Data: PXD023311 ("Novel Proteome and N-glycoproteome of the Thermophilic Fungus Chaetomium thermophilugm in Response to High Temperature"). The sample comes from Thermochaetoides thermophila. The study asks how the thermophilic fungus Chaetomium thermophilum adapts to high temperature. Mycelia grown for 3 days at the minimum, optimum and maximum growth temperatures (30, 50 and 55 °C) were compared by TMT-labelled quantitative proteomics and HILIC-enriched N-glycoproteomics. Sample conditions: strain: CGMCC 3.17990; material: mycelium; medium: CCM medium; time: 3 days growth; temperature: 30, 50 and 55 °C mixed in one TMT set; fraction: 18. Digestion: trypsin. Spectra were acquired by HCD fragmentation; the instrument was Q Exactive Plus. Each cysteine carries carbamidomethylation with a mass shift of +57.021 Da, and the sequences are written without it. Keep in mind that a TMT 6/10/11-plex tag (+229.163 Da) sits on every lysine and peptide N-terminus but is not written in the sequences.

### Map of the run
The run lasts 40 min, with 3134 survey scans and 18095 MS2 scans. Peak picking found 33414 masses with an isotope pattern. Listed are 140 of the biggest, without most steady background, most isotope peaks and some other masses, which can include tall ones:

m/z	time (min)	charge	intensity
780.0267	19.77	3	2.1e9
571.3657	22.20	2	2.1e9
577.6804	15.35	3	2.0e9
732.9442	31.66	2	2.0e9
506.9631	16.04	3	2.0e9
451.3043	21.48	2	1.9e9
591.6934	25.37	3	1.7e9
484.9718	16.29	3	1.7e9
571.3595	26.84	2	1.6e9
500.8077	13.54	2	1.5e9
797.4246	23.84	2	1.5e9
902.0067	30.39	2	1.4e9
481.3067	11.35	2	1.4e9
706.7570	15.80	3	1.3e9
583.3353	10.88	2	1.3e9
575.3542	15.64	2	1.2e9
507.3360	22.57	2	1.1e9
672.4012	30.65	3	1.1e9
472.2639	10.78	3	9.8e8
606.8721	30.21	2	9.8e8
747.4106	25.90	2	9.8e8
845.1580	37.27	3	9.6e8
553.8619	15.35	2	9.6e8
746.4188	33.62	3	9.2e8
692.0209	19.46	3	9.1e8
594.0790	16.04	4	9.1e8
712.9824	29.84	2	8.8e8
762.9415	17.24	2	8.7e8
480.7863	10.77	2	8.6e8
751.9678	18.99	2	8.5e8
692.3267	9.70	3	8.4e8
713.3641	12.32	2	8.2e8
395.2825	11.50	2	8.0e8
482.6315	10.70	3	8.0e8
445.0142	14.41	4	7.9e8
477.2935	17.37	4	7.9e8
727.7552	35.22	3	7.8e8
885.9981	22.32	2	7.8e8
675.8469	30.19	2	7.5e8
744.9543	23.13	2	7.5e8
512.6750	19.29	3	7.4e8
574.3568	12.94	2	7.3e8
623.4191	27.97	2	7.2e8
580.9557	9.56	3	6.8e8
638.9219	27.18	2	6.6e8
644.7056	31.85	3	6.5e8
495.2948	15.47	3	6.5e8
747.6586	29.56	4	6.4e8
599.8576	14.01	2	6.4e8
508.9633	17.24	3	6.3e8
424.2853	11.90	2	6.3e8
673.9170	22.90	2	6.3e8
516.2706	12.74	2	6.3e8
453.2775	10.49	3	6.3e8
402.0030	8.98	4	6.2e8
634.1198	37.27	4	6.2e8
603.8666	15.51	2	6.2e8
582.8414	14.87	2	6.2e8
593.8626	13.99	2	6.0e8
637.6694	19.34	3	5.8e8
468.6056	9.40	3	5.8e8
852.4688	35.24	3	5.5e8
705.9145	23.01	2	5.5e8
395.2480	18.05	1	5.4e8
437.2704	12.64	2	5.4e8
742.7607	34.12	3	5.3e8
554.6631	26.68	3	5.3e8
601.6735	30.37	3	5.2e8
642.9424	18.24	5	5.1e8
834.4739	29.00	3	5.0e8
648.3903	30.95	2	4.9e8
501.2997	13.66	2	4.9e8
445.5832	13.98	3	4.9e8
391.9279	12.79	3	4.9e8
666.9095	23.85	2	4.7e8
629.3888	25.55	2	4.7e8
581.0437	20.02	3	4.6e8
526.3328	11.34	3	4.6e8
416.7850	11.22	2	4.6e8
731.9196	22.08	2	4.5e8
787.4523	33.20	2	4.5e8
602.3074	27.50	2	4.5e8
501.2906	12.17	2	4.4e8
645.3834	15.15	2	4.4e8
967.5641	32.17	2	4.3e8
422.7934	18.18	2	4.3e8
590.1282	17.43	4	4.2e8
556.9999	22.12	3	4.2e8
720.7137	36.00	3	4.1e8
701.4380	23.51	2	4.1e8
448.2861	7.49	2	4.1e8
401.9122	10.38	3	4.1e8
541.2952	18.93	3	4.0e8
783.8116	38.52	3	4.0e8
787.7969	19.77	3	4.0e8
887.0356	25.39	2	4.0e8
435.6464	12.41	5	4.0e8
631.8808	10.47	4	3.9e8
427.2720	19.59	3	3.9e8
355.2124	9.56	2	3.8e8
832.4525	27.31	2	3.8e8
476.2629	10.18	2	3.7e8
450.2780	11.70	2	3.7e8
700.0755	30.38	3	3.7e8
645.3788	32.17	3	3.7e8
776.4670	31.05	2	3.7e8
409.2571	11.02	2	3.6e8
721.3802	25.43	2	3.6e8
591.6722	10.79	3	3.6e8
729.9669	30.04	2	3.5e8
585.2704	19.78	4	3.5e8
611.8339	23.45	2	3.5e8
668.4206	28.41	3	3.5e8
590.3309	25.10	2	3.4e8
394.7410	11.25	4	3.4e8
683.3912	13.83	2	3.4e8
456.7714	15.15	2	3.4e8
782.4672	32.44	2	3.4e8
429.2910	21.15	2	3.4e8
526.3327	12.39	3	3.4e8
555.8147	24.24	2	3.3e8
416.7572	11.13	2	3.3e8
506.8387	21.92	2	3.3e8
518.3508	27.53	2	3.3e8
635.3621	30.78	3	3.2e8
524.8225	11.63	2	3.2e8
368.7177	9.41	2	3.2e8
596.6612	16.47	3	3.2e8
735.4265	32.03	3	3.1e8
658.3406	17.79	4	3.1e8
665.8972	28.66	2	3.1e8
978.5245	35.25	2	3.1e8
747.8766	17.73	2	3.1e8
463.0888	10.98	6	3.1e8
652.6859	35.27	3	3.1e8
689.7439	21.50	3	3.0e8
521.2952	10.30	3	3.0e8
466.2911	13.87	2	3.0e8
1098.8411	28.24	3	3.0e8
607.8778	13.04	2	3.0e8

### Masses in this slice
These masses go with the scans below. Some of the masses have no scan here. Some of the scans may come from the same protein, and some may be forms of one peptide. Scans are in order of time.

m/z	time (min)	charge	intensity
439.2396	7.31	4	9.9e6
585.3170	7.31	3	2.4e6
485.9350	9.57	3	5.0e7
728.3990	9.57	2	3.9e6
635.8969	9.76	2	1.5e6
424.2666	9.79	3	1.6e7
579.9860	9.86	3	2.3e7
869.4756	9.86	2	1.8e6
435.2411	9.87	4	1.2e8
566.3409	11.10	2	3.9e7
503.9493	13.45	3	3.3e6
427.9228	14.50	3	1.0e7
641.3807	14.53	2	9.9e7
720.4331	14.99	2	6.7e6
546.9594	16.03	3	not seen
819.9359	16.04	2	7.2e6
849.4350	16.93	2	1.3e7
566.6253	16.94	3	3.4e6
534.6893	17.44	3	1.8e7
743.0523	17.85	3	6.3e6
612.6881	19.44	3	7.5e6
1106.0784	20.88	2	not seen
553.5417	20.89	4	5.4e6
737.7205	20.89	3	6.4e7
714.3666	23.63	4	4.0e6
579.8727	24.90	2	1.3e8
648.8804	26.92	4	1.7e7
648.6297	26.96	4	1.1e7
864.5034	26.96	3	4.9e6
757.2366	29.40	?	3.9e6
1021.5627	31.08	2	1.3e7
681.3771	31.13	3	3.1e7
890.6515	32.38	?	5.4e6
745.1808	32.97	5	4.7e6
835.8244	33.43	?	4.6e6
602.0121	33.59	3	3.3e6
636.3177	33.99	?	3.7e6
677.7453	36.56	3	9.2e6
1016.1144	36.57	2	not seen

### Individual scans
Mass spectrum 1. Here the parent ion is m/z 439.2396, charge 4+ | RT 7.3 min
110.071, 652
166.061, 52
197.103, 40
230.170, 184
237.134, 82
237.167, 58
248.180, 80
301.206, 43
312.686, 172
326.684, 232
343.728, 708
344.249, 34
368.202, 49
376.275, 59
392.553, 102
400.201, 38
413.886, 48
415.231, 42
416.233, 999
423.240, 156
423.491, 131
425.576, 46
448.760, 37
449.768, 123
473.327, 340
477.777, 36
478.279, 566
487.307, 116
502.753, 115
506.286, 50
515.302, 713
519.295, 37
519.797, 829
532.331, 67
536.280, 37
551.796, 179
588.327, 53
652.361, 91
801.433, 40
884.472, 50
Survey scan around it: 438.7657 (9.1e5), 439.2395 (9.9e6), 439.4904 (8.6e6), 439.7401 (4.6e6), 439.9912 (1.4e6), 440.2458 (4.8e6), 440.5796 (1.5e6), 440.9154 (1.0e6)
Annotation: immonium H = 110.071; cleaved tag = 230.170; int. VH = 237.134; y2^2+ = 237.167; b1 = 301.206; b4^2+ = 326.684; y4^2+ = 343.728; y8^3+ = 368.202; y1 = 376.275; b5^2+ = 400.201; y9^3+ = 413.886; b2 = 416.233; p-64^4+ = 423.240; p-64^4+ 13C = 423.491; y6^2+ = 449.768; y2 = 473.327; y7^2+ = 478.279; a3 = 487.307; b3 = 515.302; y8-64^2+ = 519.797; y8^2+ = 551.796; b4 = 652.361
Interpretation: ADVHM[+15.9949]GPDGRPK, probability 99%

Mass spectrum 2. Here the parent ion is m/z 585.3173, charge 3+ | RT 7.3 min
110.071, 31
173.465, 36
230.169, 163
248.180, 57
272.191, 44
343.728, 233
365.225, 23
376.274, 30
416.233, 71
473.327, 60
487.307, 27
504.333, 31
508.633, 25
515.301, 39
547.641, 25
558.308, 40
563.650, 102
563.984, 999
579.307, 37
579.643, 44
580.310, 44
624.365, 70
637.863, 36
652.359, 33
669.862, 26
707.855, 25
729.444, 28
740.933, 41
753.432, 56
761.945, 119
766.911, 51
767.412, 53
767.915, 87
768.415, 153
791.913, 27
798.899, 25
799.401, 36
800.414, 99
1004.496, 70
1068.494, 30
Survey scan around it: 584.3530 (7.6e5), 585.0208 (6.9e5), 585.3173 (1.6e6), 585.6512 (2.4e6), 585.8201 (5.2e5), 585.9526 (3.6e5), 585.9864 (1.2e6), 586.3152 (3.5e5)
The same neutral mass as scan 1, in a different charge state and at about the same time. The peaks in common include that scan's b2, b3, b4, y1, y2 and y4^2+.
Annotation: immonium H = 110.071; cleaved tag = 230.169; y4^2+ = 343.728; y1 = 376.274; b2 = 416.233; y2 = 473.327; a3 = 487.307; b3 = 515.301; p-64^3+ = 563.984; p-17^3+ = 579.643; a4 = 624.365; y10-64^2+ = 637.863; b4 = 652.359; y10^2+ = 669.862; b5 = 799.401; b8-64 = 1004.496; b8 = 1068.494
Interpretation: ADVHM[+15.9949]GPDGRPK, probability 99%

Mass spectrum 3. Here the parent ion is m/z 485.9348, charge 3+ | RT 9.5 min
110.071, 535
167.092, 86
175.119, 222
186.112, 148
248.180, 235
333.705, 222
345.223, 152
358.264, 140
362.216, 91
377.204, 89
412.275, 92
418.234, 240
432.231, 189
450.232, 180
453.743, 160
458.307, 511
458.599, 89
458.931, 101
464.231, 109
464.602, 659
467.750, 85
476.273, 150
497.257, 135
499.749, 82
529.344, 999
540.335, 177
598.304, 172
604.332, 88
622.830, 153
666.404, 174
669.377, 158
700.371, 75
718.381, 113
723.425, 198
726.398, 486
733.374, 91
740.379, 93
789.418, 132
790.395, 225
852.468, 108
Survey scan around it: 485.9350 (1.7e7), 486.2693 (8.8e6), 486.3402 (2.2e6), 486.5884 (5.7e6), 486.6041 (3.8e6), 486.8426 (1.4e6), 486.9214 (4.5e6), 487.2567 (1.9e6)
Annotation: immonium H = 110.071; y1 = 175.119; y6^2+ = 333.705; y3 = 345.223; y7^2+ = 362.216; b1 = 377.204; b2-64 = 412.275; y4 = 458.307; b6^2+ = 464.231; p-64^3+ = 464.602; b2 = 476.273; b7^2+ = 499.749; y5 = 529.344; b3-64 = 540.335; b3 = 604.332; y6 = 666.404; b4-64 = 669.377; y7 = 723.425; b5-64 = 726.398; b4 = 733.374; b5 = 790.395; y8 = 852.468
Interpretation: M[+15.9949]VQEGHALVAR, probability 99%

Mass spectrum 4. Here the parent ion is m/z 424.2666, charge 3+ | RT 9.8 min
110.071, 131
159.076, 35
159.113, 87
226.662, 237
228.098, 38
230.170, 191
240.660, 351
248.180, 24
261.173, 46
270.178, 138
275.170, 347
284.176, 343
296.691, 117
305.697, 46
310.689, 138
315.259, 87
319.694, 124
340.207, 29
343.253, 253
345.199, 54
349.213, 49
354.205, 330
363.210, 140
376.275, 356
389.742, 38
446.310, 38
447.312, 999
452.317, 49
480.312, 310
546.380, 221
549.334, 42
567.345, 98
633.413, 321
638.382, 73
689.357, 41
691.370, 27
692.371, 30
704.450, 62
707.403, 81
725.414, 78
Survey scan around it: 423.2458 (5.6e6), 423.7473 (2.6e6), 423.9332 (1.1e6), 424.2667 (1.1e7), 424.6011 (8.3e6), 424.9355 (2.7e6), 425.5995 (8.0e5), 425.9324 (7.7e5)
Annotation: immonium H = 110.071; int. SA = 159.076; cleaved tag = 230.170; b2^2+ = 240.660; b3-18^2+ = 275.170; b3^2+ = 284.176; b4-18^2+ = 310.689; a1 = 315.259; b4^2+ = 319.694; b1 = 343.253; b5-18^2+ = 354.205; b5^2+ = 363.210; y1 = 376.275; y2 = 447.312; a2 = 452.317; b2 = 480.312; y3 = 546.380; b3-18 = 549.334; b3 = 567.345; y4 = 633.413; b4 = 638.382; y5 = 704.450; b5-18 = 707.403; b5 = 725.414
Interpretation: IHSASVAK, probability 99%

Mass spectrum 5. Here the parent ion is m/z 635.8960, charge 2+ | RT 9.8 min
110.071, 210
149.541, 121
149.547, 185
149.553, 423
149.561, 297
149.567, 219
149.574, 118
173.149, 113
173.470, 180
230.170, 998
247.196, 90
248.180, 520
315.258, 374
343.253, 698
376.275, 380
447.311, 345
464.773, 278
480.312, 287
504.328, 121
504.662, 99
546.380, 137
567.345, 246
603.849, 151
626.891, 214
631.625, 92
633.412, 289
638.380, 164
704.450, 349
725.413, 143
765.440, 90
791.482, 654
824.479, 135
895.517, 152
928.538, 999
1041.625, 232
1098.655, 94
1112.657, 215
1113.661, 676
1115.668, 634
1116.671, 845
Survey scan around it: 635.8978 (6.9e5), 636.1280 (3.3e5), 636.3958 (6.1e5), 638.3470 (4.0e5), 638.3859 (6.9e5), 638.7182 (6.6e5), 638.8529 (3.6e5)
The same neutral mass as scan 4, in a different charge state and at about the same time. Recurring here: scan 4's b3, b4, b5, y1, y2, y3, y4 and y5.
Annotation: immonium H = 110.071; cleaved tag = 230.170; a1 = 315.258; b1 = 343.253; y1 = 376.275; y2 = 447.311; y7^2+ = 464.773; b2 = 480.312; y3 = 546.380; b3 = 567.345; p-18^2+ = 626.891; y4 = 633.412; b4 = 638.380; y5 = 704.450; b5 = 725.413; y6 = 791.482; b6 = 824.479; b7 = 895.517; y7 = 928.538
Interpretation: IHSASVAK, probability 99%

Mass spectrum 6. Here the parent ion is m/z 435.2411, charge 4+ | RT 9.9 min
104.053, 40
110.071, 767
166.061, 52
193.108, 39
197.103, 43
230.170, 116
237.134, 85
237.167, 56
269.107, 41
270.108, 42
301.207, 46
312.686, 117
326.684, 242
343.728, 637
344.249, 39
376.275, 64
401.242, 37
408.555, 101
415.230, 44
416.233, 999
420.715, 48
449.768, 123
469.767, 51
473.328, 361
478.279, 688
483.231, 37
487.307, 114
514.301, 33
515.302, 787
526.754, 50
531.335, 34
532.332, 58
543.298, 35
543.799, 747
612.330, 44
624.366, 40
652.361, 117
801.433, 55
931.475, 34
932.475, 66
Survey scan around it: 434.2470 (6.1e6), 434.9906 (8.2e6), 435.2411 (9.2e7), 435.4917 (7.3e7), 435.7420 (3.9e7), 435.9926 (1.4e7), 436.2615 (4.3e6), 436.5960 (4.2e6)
Relative to scan 1, this peptide measures about 15.99 Da lighter. Recurring here: that scan's b4, b4^2+, y1, y2, y2^2+, y4^2+, y6^2+ and y7^2+. Shifted by that mass, divided by the ion's charge: that scan's y8^2+ to 543.799, y9^3+ to 408.555.
Annotation: immonium M = 104.053; immonium H = 110.071; cleaved tag = 230.170; int. VH = 237.134; y2^2+ = 237.167; int. HM = 269.107; int. GPD = 270.108; b1 = 301.207; b4^2+ = 326.684; y4^2+ = 343.728; y1 = 376.275; y5^2+ = 401.242; y9^3+ = 408.555; b2 = 416.233; b6^2+ = 420.715; y6^2+ = 449.768; y7-17^2+ = 469.767; y2 = 473.328; y7^2+ = 478.279; a3 = 487.307; b3 = 515.302; b8^2+ = 526.754; y8^2+ = 543.799; y9^2+ = 612.330; a4 = 624.366; b4 = 652.361
Interpretation: ADVHMGPDGRPK, probability 99%

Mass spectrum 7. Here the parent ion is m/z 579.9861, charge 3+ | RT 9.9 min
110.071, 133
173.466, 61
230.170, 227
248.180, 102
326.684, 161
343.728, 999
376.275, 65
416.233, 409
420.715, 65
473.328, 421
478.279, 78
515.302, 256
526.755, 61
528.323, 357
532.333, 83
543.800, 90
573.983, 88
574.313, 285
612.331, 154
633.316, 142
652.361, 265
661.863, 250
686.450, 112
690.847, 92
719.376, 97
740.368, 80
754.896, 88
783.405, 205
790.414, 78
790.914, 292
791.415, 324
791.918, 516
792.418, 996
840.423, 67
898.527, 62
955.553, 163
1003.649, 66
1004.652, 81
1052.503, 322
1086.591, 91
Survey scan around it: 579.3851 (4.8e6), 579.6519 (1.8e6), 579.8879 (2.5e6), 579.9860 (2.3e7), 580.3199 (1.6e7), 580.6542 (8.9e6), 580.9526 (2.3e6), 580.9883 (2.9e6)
The same neutral mass as scan 6, in a different charge state and at about the same time. Shared peaks include scan 6's b6^2+, b8^2+, y1, y2, y4^2+, y7^2+, y8^2+ and y9^2+.
Annotation: immonium H = 110.071; cleaved tag = 230.170; b4^2+ = 326.684; y4^2+ = 343.728; y1 = 376.275; b2 = 416.233; b6^2+ = 420.715; y2 = 473.328; y7^2+ = 478.279; b3 = 515.302; b8^2+ = 526.755; y8^2+ = 543.800; p-18^3+ = 573.983; p-17^3+ = 574.313; y9^2+ = 612.331; b10^2+ = 633.316; b4 = 652.361; y10^2+ = 661.863; y4 = 686.450; y11^2+ = 719.376; b5 = 783.405; b6 = 840.423; y6 = 898.527; y7 = 955.553; b8 = 1052.503; y8 = 1086.591
Interpretation: ADVHMGPDGRPK, probability 99%

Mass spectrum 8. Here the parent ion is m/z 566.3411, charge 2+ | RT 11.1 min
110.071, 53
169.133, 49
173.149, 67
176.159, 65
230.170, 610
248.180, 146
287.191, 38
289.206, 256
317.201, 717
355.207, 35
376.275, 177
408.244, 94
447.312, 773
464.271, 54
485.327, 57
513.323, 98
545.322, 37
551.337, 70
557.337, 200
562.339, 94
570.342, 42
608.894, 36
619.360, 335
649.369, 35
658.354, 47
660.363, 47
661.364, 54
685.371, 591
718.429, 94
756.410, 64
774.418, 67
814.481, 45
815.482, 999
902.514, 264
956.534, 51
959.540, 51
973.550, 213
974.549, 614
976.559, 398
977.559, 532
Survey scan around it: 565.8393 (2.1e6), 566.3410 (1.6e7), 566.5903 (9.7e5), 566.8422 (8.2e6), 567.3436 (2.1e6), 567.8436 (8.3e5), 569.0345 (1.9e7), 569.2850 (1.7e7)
Annotation: cleaved tag = 230.170; a1 = 289.206; b1 = 317.201; y1 = 376.275; y6^2+ = 408.244; y2 = 447.312; a3 = 485.327; b3 = 513.323; p-18^2+ = 557.337; y3 = 562.339; b4 = 570.342; y4 = 619.360; b5 = 685.371; y5 = 718.429; b6 = 756.410; y6 = 815.482
Interpretation: SPVGDAK, probability 99%

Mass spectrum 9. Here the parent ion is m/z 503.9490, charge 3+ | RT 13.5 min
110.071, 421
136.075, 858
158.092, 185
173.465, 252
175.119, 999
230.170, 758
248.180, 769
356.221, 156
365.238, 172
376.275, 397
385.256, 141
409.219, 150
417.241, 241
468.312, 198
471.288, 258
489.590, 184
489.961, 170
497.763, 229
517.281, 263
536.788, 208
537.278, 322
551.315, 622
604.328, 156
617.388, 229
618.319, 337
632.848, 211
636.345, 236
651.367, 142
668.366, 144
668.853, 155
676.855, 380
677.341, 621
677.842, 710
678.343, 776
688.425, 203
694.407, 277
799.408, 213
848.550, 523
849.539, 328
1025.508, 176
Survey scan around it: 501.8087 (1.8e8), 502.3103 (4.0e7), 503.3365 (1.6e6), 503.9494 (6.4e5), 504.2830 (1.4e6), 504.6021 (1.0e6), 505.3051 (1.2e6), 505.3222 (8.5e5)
Annotation: immonium Y = 136.075; y1-17 = 158.092; y1 = 175.119; cleaved tag = 230.170; b4^2+ = 356.221; y3 = 409.219; b2-17 = 468.312; y4 = 537.278; b7^2+ = 551.315; b8^2+ = 632.848; y5 = 636.345; b9^2+ = 668.366; b4-17 = 694.407; y6 = 799.408; y8 = 1025.508
Interpretation: VRPEYVQYAR, probability 99%

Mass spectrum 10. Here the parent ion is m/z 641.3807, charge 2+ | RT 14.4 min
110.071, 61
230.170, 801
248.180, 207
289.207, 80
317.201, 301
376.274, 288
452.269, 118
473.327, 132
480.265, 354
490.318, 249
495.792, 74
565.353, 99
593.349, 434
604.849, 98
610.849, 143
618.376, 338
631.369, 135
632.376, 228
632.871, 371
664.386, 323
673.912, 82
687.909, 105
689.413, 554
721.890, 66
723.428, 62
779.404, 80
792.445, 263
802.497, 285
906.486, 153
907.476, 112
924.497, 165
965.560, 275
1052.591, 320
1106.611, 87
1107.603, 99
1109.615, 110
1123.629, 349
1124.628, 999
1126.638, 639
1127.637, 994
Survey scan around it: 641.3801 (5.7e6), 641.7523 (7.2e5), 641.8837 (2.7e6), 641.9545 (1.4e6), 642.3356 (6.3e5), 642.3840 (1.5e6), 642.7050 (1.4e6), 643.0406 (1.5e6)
Annotation: cleaved tag = 230.170; a1 = 289.207; b1 = 317.201; y1 = 376.274; a2 = 452.269; b2 = 480.265; y2 = 490.318; a3 = 565.353; b3 = 593.349; y3 = 618.376; p-18^2+ = 632.376; p-17^2+ = 632.871; b4 = 664.386; y4 = 689.413; b5 = 792.445; y5 = 802.497; b6 = 906.486; y6 = 965.560
Interpretation: SYLAQNK, probability 99%

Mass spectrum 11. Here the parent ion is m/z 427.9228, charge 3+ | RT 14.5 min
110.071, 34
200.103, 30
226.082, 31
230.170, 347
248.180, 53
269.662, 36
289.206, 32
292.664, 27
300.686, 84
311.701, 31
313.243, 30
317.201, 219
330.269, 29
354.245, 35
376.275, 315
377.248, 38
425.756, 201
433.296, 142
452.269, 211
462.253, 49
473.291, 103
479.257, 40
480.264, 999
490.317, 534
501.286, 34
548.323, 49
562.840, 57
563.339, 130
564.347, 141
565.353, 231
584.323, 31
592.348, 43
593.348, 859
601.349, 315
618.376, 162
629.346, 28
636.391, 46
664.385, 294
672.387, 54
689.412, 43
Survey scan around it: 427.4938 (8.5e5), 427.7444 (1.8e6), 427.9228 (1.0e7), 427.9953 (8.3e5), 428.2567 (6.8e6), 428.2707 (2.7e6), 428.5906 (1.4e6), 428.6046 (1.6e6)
Same neutral mass as scan 10, in a different charge state and at about the same time. Shared peaks include that scan's b1, b2, b3, b4, y1, y2, y3 and y4.
Annotation: int. AQ = 200.103; cleaved tag = 230.170; a1 = 289.206; b1 = 317.201; y1 = 376.275; a2 = 452.269; b2-18 = 462.253; y2-17 = 473.291; b2 = 480.264; y2 = 490.317; a3 = 565.353; b3 = 593.348; y3-17 = 601.349; y3 = 618.376; a4 = 636.391; b4 = 664.385; y4-17 = 672.387; y4 = 689.412
Interpretation: SYLAQNK, probability 99%

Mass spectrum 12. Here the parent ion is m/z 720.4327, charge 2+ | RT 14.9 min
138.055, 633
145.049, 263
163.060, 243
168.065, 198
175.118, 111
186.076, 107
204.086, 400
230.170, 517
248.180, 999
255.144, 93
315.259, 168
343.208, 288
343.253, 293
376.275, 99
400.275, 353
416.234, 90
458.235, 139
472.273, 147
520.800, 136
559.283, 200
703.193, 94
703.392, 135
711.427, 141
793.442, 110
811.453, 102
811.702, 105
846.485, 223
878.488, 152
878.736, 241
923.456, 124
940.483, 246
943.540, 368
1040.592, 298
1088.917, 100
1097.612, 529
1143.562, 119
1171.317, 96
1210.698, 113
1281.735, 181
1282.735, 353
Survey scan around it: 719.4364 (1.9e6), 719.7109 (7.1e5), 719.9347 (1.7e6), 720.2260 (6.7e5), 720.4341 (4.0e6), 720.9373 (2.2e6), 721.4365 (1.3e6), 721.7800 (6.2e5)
Annotation: cleaved tag = 230.170; a1 = 315.259; b1 = 343.253; y1 = 376.275; b2 = 400.275; y7^2+ = 472.273; y8^2+ = 520.800; p-18^2+ = 711.427; y6 = 846.485; y7 = 943.540; y8 = 1040.592; y9 = 1097.612
Interpretation: LGPPPSANTK, probability 99%

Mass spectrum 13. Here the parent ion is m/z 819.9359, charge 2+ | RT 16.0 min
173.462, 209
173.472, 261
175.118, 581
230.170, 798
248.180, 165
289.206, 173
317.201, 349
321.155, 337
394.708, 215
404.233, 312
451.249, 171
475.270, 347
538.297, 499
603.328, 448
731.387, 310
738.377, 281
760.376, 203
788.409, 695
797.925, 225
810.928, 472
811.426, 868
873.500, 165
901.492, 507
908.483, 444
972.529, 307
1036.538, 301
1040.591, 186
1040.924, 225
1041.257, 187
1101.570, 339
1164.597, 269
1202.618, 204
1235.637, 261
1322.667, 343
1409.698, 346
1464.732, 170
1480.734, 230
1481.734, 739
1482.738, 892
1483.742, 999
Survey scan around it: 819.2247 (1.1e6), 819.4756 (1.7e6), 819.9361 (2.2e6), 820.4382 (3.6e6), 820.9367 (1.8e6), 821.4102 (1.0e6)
Annotation: y1 = 175.118; cleaved tag = 230.170; a1 = 289.206; b1 = 317.201; y2-17 = 321.155; b2 = 404.233; b3 = 475.270; y4 = 538.297; b4 = 603.328; b5 = 731.387; y6 = 738.377; b6 = 788.409; p-18^2+ = 810.928; p-17^2+ = 811.426; a7 = 873.500; b7 = 901.492; y8 = 908.483; b8 = 972.529; y9 = 1036.538; b9 = 1101.570; y10 = 1164.597; b10 = 1202.618; y11 = 1235.637; y12 = 1322.667
Interpretation: SSAQQGIAETVYR, probability 99%

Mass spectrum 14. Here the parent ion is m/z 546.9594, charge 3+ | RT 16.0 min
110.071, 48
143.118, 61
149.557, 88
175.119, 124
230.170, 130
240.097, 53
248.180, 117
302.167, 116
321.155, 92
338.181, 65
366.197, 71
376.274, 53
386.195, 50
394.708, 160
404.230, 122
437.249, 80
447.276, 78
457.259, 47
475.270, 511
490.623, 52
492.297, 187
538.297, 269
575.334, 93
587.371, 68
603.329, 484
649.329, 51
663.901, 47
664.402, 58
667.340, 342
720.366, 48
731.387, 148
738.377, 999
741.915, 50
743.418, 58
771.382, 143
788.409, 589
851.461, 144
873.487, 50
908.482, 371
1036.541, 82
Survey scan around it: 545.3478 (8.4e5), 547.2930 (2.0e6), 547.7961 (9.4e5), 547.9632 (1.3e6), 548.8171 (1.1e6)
Same neutral mass as scan 13, at another charge and at about the same time. Recurring here: scan 13's b4, b5, b6, y1, y4, y6, y8 and y9.
Annotation: y1 = 175.119; cleaved tag = 230.170; y2-17 = 321.155; y2 = 338.181; b2 = 404.230; y3 = 437.249; a3 = 447.276; b3-18 = 457.259; b3 = 475.270; y4 = 538.297; a4 = 575.334; b4 = 603.329; y5-18 = 649.329; y5 = 667.340; y6-18 = 720.366; b5 = 731.387; y6 = 738.377; b6-17 = 771.382; b6 = 788.409; y7 = 851.461; y8 = 908.482; y9 = 1036.541
Interpretation: SSAQQGIAETVYR, probability 99%

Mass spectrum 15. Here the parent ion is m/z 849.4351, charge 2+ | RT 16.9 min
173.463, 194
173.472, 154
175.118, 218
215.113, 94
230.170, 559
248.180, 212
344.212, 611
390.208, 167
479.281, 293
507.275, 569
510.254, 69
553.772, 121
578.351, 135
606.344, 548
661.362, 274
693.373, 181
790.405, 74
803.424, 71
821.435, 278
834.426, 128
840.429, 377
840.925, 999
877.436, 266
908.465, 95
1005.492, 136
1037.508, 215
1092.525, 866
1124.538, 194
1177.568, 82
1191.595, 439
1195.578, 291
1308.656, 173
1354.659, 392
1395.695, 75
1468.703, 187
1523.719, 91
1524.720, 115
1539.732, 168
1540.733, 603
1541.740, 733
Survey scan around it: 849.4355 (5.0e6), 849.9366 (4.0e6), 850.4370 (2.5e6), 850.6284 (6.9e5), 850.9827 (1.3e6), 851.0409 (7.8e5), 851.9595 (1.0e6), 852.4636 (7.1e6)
Annotation: y1 = 175.118; y2-17 = 215.113; cleaved tag = 230.170; b1 = 344.212; y4 = 390.208; a2 = 479.281; b2 = 507.275; a3 = 578.351; b3 = 606.344; y7 = 661.362; b4 = 693.373; y8 = 790.405; b5-18 = 803.424; b5 = 821.435; p-18^2+ = 840.429; p-17^2+ = 840.925; y9 = 877.436; b6 = 908.465; y10 = 1005.492; b7 = 1037.508; y11 = 1092.525; b8 = 1124.538; b9-18 = 1177.568; y12 = 1191.595; b9 = 1195.578; b10 = 1308.656; y13 = 1354.659; b11 = 1395.695
Interpretation: NYVSQSESAISAGR, probability 99%

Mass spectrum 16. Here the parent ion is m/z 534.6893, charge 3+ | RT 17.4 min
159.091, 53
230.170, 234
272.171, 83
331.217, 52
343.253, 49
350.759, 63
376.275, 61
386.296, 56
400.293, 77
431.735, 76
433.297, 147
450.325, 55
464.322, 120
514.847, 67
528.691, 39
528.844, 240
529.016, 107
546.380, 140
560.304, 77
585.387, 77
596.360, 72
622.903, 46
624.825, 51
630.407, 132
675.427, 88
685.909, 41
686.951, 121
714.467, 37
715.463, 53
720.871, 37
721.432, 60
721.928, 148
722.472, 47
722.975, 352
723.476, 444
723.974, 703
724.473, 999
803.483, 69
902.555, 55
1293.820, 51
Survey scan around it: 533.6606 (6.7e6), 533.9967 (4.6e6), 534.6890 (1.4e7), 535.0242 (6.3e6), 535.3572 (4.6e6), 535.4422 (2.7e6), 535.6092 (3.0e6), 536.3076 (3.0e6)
Annotation: cleaved tag = 230.170; b1 = 343.253; b2^2+ = 350.759; y1 = 376.275; b3^2+ = 400.293; y2 = 433.297; b4^2+ = 464.322; p-18^3+ = 528.691; b5^2+ = 528.844; p-17^3+ = 529.016; y3 = 546.380; b6^2+ = 585.387; y7^2+ = 630.407; y4 = 675.427; y5 = 803.483; y6 = 902.555
Interpretation: IKVQEIGK, probability 99%

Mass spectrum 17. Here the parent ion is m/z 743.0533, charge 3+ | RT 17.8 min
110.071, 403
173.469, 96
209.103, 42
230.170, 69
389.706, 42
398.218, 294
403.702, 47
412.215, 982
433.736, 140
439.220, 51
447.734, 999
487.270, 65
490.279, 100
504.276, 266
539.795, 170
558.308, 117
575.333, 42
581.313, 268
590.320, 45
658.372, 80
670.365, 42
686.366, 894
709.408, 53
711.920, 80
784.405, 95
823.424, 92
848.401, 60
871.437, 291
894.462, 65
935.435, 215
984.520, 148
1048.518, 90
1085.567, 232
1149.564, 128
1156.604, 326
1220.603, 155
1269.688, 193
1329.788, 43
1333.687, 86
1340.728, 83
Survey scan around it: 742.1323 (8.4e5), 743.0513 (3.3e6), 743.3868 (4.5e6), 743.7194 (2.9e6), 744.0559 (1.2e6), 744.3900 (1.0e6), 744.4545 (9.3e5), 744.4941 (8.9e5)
Annotation: immonium H = 110.071; int. HA = 209.103; cleaved tag = 230.170; b5-17^2+ = 403.702; b5^2+ = 412.215; b6-17^2+ = 439.220; b6^2+ = 447.734; b2 = 487.270; b7^2+ = 504.276; b8^2+ = 539.795; b3 = 558.308; b9-18^2+ = 581.313; b9^2+ = 590.320; a4 = 658.372; y6-64 = 670.365; b4 = 686.366; y7-64 = 784.405; b5 = 823.424; y7 = 848.401; y8-64 = 871.437; b6 = 894.462; y8 = 935.435; y9-64 = 984.520; y9 = 1048.518; y10-64 = 1085.567; y10 = 1149.564; y11-64 = 1156.604; y11 = 1220.603; y12-64 = 1269.688; y12 = 1333.687; y13-64 = 1340.728
Interpretation: EQAQHAIATLSNQNLM[+15.9949]GR, probability 99%

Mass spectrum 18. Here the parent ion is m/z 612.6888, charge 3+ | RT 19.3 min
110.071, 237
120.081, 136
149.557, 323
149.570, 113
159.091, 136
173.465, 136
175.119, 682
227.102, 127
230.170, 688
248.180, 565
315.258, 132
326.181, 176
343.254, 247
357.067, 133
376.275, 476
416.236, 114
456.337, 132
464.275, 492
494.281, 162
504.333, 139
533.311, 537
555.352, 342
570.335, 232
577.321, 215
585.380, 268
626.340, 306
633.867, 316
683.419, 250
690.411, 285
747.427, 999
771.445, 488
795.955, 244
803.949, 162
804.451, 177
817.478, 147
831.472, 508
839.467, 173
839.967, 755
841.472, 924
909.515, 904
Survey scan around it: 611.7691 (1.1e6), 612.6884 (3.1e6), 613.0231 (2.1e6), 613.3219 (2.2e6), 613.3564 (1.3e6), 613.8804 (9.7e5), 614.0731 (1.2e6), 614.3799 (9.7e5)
Annotation: y1 = 175.119; int. PE = 227.102; cleaved tag = 230.170; a1 = 315.258; y3-17 = 326.181; b1 = 343.254; b2 = 456.337; b6^2+ = 464.275; y9^2+ = 533.311; y5 = 570.335; b8^2+ = 577.321; b3 = 585.380; y11^2+ = 626.340; b9^2+ = 633.867; y6 = 683.419; b10^2+ = 690.411; b11^2+ = 747.427; b5 = 771.445; b12^2+ = 795.955; b13^2+ = 831.472; y8 = 909.515
Interpretation: IIEADRPEIINPAR, probability 99%

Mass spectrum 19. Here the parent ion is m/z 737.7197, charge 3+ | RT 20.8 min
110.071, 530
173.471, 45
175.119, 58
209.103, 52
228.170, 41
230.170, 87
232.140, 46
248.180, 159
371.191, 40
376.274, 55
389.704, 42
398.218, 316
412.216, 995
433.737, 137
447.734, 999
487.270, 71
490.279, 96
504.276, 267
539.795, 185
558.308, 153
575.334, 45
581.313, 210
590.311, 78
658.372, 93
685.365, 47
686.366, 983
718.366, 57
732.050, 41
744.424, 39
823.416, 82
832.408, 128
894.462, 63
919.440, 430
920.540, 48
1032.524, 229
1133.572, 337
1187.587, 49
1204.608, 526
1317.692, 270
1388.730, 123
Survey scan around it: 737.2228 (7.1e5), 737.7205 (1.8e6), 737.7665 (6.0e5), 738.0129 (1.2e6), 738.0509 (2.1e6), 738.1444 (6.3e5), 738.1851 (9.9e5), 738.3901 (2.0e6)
Relative to scan 17, the neutral mass is about 16.00 Da lighter. Recurring here: that scan's b2, b3, b4, b5^2+, b6, b6^2+, b7^2+ and b8^2+. Shifted by that mass: scan 17's y7 to 832.408, y8 to 919.440, y9 to 1032.524, y10 to 1133.572, y11 to 1204.608.
Annotation: immonium H = 110.071; y1 = 175.119; int. HA = 209.103; cleaved tag = 230.170; y2 = 232.140; b5^2+ = 412.216; b6^2+ = 447.734; b2 = 487.270; b7^2+ = 504.276; b8^2+ = 539.795; b3 = 558.308; b9-18^2+ = 581.313; y5 = 590.311; a4 = 658.372; b4 = 686.366; y6 = 718.366; p-17^3+ = 732.050; y7 = 832.408; b6 = 894.462; y8 = 919.440; y9 = 1032.524; y10 = 1133.572; y11-17 = 1187.587; y11 = 1204.608; y12 = 1317.692; y13 = 1388.730
Interpretation: EQAQHAIATLSNQNLMGR, probability 99%

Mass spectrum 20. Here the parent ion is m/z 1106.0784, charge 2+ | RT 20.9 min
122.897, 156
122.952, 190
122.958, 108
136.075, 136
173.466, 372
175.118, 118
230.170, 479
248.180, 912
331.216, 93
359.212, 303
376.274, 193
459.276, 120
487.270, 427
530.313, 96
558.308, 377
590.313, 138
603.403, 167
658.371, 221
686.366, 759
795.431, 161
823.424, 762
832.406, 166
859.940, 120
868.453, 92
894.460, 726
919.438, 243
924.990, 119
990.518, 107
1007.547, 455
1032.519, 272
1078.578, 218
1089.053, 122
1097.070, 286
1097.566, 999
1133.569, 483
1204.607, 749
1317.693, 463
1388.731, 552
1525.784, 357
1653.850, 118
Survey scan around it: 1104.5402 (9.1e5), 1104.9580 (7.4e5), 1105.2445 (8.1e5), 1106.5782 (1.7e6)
Same neutral mass as scan 19, in a different charge state and at about the same time. The peaks in common include scan 19's y5, y7, y8, y9, y10, y11, y12 and y13.
Annotation: y1 = 175.118; cleaved tag = 230.170; a1 = 331.216; b1 = 359.212; a2 = 459.276; b2 = 487.270; a3 = 530.313; b3 = 558.308; y5 = 590.313; a4 = 658.371; b4 = 686.366; a5 = 795.431; b5 = 823.424; y7 = 832.406; b14-17^2+ = 859.940; b14^2+ = 868.453; b6 = 894.460; y8 = 919.438; b15^2+ = 924.990; b16^2+ = 990.518; b7 = 1007.547; y9 = 1032.519; b8 = 1078.578; p-18^2+ = 1097.070; p-17^2+ = 1097.566; y10 = 1133.569; y11 = 1204.607; y12 = 1317.693; y13 = 1388.731; y14 = 1525.784; y15 = 1653.850
Interpretation: EQAQHAIATLSNQNLMGR, probability 99%

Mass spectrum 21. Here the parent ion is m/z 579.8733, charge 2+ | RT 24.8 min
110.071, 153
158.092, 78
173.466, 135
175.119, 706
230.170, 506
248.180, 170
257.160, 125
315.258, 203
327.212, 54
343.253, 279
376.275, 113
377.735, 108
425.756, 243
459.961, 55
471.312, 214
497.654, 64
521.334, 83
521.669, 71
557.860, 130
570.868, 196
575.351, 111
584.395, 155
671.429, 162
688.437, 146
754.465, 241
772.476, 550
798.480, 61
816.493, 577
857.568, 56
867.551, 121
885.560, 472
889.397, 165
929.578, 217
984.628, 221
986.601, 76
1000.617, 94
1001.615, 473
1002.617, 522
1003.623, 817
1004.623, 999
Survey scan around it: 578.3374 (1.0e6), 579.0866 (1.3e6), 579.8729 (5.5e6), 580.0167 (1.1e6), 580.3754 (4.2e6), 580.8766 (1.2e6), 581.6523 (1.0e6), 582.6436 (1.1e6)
Annotation: y1-17 = 158.092; y1 = 175.119; cleaved tag = 230.170; y2-17 = 257.160; a1 = 315.258; b1 = 343.253; b2 = 471.312; p-18^2+ = 570.868; y5 = 575.351; b3 = 584.395; b4 = 671.429; y6 = 688.437; b5-18 = 754.465; b5 = 772.476; y7-18 = 798.480; y7 = 816.493; a6 = 857.568; b6-18 = 867.551; b6 = 885.560; b7 = 984.628
Interpretation: IQLSTLVR, probability 99%

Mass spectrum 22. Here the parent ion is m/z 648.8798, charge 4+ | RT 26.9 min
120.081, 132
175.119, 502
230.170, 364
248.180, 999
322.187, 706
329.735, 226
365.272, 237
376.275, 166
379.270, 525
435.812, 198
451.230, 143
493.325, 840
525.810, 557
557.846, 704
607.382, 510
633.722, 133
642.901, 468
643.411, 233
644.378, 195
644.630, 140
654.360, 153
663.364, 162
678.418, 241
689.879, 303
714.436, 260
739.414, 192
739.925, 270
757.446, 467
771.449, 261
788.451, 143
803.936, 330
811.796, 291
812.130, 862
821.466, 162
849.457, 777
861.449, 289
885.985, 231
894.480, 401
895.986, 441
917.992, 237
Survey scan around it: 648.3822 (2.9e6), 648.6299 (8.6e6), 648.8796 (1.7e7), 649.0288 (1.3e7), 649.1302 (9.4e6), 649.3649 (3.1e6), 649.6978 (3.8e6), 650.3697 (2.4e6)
Annotation: immonium F = 120.081; y1 = 175.119; cleaved tag = 230.170; y2 = 322.187; b2^2+ = 329.735; b3^2+ = 379.270; b4^2+ = 435.812; y3 = 451.230; b5^2+ = 493.325; y6^2+ = 525.810; b6^2+ = 557.846; b7^2+ = 607.382; b12^3+ = 633.722; b8^2+ = 642.901; p-17^4+ = 644.378; p-17^4+ 13C = 644.630; y9^2+ = 654.360; b9^2+ = 678.418; y10^2+ = 689.879; b14^3+ = 714.436; y11^2+ = 739.414; b15^3+ = 757.446; b11^2+ = 771.449; y12^2+ = 803.936; y13^2+ = 861.449; y14^2+ = 917.992
Interpretation: KAVIDEVAAADKLEEFR with an M+1 precursor, probability 99%

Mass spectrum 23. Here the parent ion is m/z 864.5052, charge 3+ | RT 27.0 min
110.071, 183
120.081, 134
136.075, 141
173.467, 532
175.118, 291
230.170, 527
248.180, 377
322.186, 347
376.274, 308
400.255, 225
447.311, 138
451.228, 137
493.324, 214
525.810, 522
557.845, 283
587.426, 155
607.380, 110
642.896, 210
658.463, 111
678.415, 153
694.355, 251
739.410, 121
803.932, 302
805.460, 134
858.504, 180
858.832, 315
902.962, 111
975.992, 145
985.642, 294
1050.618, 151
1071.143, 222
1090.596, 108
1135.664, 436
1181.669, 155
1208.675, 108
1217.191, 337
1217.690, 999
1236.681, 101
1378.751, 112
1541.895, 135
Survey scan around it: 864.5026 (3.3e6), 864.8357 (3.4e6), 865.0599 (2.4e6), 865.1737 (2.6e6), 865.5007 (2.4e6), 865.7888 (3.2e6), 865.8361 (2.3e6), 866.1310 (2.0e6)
Annotation: immonium F = 120.081; y1 = 175.118; cleaved tag = 230.170; y2 = 322.186; y3 = 451.228; b5^2+ = 493.324; y6^2+ = 525.810; b6^2+ = 557.845; b1 = 587.426; b7^2+ = 607.380; b8^2+ = 642.896; b2 = 658.463; b9^2+ = 678.415; y11^2+ = 739.410; y12^2+ = 803.932; p-18^3+ = 858.504; p-17^3+ = 858.832; b5 = 985.642; y6 = 1050.618; b14^2+ = 1071.143; b15^2+ = 1135.664; y8 = 1236.681; y10 = 1378.751; b11 = 1541.895
Interpretation: KAVIDEVAAADKLEEFR, probability 99%

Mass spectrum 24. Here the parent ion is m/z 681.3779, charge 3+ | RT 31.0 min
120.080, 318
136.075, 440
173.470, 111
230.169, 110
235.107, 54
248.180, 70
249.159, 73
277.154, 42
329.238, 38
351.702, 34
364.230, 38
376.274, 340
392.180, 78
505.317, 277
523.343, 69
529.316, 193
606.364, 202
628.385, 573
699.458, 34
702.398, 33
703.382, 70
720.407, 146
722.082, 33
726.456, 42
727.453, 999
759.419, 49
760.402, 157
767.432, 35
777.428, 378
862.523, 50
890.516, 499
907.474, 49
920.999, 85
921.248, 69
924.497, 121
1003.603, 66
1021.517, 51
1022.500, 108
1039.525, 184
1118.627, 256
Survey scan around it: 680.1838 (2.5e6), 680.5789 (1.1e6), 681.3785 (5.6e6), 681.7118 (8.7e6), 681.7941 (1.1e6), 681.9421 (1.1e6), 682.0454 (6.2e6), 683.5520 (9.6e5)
Annotation: immonium F = 120.080; immonium Y = 136.075; cleaved tag = 230.169; int. YI-28 = 249.159; int. YI = 277.154; b1 = 329.238; y4-18^2+ = 351.702; y1 = 376.274; int. YID = 392.180; y2 = 505.317; b3 = 529.316; y3 = 606.364; b4 = 628.385; a5 = 699.458; y4-18 = 702.398; y4-17 = 703.382; y4 = 720.407; b5 = 727.453; y5-18 = 759.419; y5-17 = 760.402; y5 = 777.428; a6 = 862.523; b6 = 890.516; y6-17 = 907.474; y6 = 924.497; b7 = 1003.603; y7-18 = 1021.517; y7-17 = 1022.500; y7 = 1039.525; b8 = 1118.627
Interpretation: VAEVVYIDFGNTEK, probability 99%

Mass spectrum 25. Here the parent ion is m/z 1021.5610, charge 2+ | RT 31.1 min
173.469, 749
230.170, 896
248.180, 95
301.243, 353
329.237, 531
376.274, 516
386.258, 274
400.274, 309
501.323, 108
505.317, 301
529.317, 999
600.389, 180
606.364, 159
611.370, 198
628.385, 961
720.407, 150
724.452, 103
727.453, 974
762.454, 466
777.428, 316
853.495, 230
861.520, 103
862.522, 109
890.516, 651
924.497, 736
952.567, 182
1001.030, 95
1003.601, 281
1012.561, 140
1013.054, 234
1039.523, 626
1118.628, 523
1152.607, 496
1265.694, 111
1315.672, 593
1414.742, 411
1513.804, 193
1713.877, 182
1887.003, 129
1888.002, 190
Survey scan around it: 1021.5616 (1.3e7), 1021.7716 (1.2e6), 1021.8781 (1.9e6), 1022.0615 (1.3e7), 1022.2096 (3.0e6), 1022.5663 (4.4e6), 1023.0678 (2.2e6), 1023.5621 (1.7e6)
Same neutral mass as scan 24, at another charge and at about the same time. Recurring here: that scan's b8, y1, y2, y3, y4, y5, y6 and y7.
Annotation: cleaved tag = 230.170; a1 = 301.243; b1 = 329.237; y1 = 376.274; b2 = 400.274; a3 = 501.323; y2 = 505.317; b3 = 529.317; a4 = 600.389; y3 = 606.364; b4 = 628.385; y4 = 720.407; b5 = 727.453; y5 = 777.428; a6 = 862.522; b6 = 890.516; y6 = 924.497; b7 = 1003.601; p-18^2+ = 1012.561; p-17^2+ = 1013.054; y7 = 1039.523; b8 = 1118.628; y8 = 1152.607; b9 = 1265.694; y9 = 1315.672; y10 = 1414.742; y11 = 1513.804; y13 = 1713.877
Interpretation: VAEVVYIDFGNTEK, probability 99%

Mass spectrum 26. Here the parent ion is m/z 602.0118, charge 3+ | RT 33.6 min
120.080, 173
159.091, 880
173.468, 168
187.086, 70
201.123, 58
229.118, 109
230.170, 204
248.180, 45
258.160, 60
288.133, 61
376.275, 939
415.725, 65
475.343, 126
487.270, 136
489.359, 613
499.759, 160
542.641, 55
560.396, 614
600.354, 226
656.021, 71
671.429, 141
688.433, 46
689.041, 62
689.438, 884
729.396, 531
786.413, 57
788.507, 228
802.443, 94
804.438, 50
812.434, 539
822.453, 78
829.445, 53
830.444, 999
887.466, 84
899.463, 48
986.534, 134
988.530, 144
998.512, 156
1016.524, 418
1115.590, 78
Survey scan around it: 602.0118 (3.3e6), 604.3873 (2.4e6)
Annotation: immonium W = 159.091; int. VE-28 = 201.123; int. VE = 229.118; cleaved tag = 230.170; int. TW = 288.133; y1 = 376.275; b2 = 487.270; y2 = 489.359; y3 = 560.396; b3 = 600.354; y4-18 = 671.429; y4 = 689.438; b4 = 729.396; y5 = 788.507; a5 = 802.443; b5-18 = 812.434; b5 = 830.444; a6 = 988.530; b6-18 = 998.512; b6 = 1016.524; b7 = 1115.590
Interpretation: QEIETWVEALK, probability 99%

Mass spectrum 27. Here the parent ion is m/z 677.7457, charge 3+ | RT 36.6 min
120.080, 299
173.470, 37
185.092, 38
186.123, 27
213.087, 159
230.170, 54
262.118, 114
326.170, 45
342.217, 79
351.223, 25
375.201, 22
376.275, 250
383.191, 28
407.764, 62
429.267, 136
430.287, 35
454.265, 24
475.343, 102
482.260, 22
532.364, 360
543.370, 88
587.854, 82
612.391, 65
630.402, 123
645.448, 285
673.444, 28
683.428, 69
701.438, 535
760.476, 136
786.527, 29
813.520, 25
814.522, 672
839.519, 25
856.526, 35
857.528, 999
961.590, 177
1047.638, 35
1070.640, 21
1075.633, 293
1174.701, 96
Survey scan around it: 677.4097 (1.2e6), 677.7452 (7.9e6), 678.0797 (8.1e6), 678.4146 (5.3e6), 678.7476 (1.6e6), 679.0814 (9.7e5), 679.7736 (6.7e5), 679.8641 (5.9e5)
Annotation: immonium F = 120.080; int. PD-28 = 185.092; int. PD = 213.087; cleaved tag = 230.170; int. FN = 262.118; int. PDL = 326.170; int. LFN = 375.201; y1 = 376.275; int. PDLG = 383.191; y6^2+ = 429.267; b2 = 430.287; y2 = 475.343; int. PDLGV = 482.260; y3 = 532.364; b3 = 543.370; b4-18 = 612.391; b4 = 630.402; y4 = 645.448; a5 = 673.444; b5-18 = 683.428; b5 = 701.438; y5 = 760.476; a6 = 786.527; b6 = 814.522; y6-18 = 839.519; y6 = 857.528; b7 = 961.590; a8 = 1047.638; y8 = 1070.640; b8 = 1075.633; b9 = 1174.701
Interpretation: SLLSALFNVPDLGVK, probability 99%

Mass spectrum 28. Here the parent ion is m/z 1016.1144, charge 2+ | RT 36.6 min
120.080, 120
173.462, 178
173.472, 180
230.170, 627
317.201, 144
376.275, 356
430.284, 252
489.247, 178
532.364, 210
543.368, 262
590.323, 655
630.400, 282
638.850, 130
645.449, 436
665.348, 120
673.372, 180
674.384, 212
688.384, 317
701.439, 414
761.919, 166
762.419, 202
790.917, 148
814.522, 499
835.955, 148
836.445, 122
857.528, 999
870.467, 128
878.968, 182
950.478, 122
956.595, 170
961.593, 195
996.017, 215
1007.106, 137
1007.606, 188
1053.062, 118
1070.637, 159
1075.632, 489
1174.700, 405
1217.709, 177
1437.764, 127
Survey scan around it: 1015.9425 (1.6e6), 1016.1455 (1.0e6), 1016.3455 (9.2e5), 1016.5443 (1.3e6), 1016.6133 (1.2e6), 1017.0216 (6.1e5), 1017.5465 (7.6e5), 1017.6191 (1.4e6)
Same neutral mass as scan 27, in a different charge state and at about the same time. Shared peaks include scan 27's b7, b8, b9, y1, y3, y4, y6 and y8.
Annotation: immonium F = 120.080; cleaved tag = 230.170; b1 = 317.201; y1 = 376.275; b2 = 430.284; y3 = 532.364; b3 = 543.368; b4 = 630.400; y4 = 645.449; b5 = 701.439; b6 = 814.522; y6 = 857.528; y7 = 956.595; b7 = 961.593; p-18^2+ = 1007.106; p-17^2+ = 1007.606; y8 = 1070.637; b8 = 1075.632; b9 = 1174.700; y9 = 1217.709
Interpretation: SLLSALFNVPDLGVK, probability 99%

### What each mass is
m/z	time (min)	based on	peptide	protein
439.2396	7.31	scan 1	ADVHM[+15.9949]GPDGRPK	RRM domain-containing protein (G0SB16)
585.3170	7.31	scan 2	ADVHM[+15.9949]GPDGRPK	RRM domain-containing protein (G0SB16)
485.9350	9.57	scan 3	M[+15.9949]VQEGHALVAR	Probable endonuclease LCL3 (G0S1F7)
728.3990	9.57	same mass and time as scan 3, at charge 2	M[+15.9949]VQEGHALVAR	Probable endonuclease LCL3 (G0S1F7)
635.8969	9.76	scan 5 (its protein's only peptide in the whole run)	IHSASVAK	26S protease subunit RPT4 (26S protease subunit SUG2)-like protein (G0RZQ0) (rests on one peptide)
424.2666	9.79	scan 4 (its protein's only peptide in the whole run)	IHSASVAK	26S protease subunit RPT4 (26S protease subunit SUG2)-like protein (G0RZQ0) (rests on one peptide)
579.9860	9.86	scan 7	ADVHMGPDGRPK	RRM domain-containing protein (G0SB16)
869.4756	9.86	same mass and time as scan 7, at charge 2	ADVHMGPDGRPK	RRM domain-containing protein (G0SB16)
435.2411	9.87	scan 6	ADVHMGPDGRPK	RRM domain-containing protein (G0SB16)
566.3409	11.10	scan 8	SPVGDAK	Probable Xaa-Pro aminopeptidase P (G0S4E0)
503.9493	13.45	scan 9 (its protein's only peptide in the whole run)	VRPEYVQYAR	Condensin complex subunit 2 (G0SBJ6) (rests on one peptide)
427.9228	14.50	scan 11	SYLAQNK	Probable Xaa-Pro aminopeptidase P (G0S4E0)
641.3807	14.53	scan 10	SYLAQNK	Probable Xaa-Pro aminopeptidase P (G0S4E0)
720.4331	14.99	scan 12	LGPPPSANTK	DUF1776-domain-containing protein (G0SD76)
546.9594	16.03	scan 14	SSAQQGIAETVYR	Putative mitochondrial fusion protein (G0S5P5)
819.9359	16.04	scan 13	SSAQQGIAETVYR	Putative mitochondrial fusion protein (G0S5P5)
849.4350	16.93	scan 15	NYVSQSESAISAGR	DUF1776-domain-containing protein (G0SD76)
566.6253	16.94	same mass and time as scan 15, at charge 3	NYVSQSESAISAGR	DUF1776-domain-containing protein (G0SD76)
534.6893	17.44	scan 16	IKVQEIGK	Probable endonuclease LCL3 (G0S1F7)
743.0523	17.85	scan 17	EQAQHAIATLSNQNLM[+15.9949]GR	RRM domain-containing protein (G0SB16)
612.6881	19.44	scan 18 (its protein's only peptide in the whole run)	IIEADRPEIINPAR	THO complex subunit 2 (G0S891) (rests on one peptide)
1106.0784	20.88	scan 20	EQAQHAIATLSNQNLMGR	RRM domain-containing protein (G0SB16)
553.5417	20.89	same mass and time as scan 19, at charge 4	EQAQHAIATLSNQNLMGR	RRM domain-containing protein (G0SB16)
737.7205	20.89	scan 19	EQAQHAIATLSNQNLMGR	RRM domain-containing protein (G0SB16)
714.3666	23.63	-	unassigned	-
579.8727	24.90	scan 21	IQLSTLVR	Probable endonuclease LCL3 (G0S1F7)
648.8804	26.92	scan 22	KAVIDEVAAADKLEEFR with an M+1 precursor	Probable Xaa-Pro aminopeptidase P (G0S4E0)
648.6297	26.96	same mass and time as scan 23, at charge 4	KAVIDEVAAADKLEEFR	Probable Xaa-Pro aminopeptidase P (G0S4E0)
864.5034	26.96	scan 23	KAVIDEVAAADKLEEFR	Probable Xaa-Pro aminopeptidase P (G0S4E0)
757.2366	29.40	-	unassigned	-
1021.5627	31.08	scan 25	VAEVVYIDFGNTEK	Probable endonuclease LCL3 (G0S1F7)
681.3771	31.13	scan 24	VAEVVYIDFGNTEK	Probable endonuclease LCL3 (G0S1F7)
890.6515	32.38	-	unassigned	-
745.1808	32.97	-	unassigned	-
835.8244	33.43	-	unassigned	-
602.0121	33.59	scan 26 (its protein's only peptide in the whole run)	QEIETWVEALK	PB1 domain-containing protein (G0SFM7) (rests on one peptide)
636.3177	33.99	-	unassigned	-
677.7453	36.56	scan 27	SLLSALFNVPDLGVK	Putative mitochondrial fusion protein (G0S5P5)
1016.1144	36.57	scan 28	SLLSALFNVPDLGVK	Putative mitochondrial fusion protein (G0S5P5)

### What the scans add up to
- Scans 1, 2, 6, 7, 17, 19 and 20: 2 peptides of RRM domain-containing protein (CTHT_0048550, G0SB16, Chaetomium thermophilum). These scans cover residues 298-315 and 392-403 of its 614 residues.
- Scans 3, 16, 21, 24 and 25: 4 peptides of Probable endonuclease LCL3 (CTHT_0013430, G0S1F7, Chaetomium thermophilum). These scans cover residues 473-480, 662-669, 728-741 and 834-844 of its 885 residues.
- Scans 8, 10, 11, 22 and 23: 3 peptides of Probable Xaa-Pro aminopeptidase P (CTHT_0022480, G0S4E0, Chaetomium thermophilum). These scans cover residues 344-350, 407-413 and 450-466 of its 714 residues.
- Scans 12 and 15: 2 peptides of DUF1776-domain-containing protein (CTHT_0059220, G0SD76, Chaetomium thermophilum). These scans cover residues 472-481 and 592-605 of its 732 residues.
- Scans 13, 14, 27 and 28: 2 peptides of Putative mitochondrial fusion protein (CTHT_0025000, G0S5P5, Chaetomium thermophilum). These scans cover residues 244-258 and 482-494 of its 530 residues.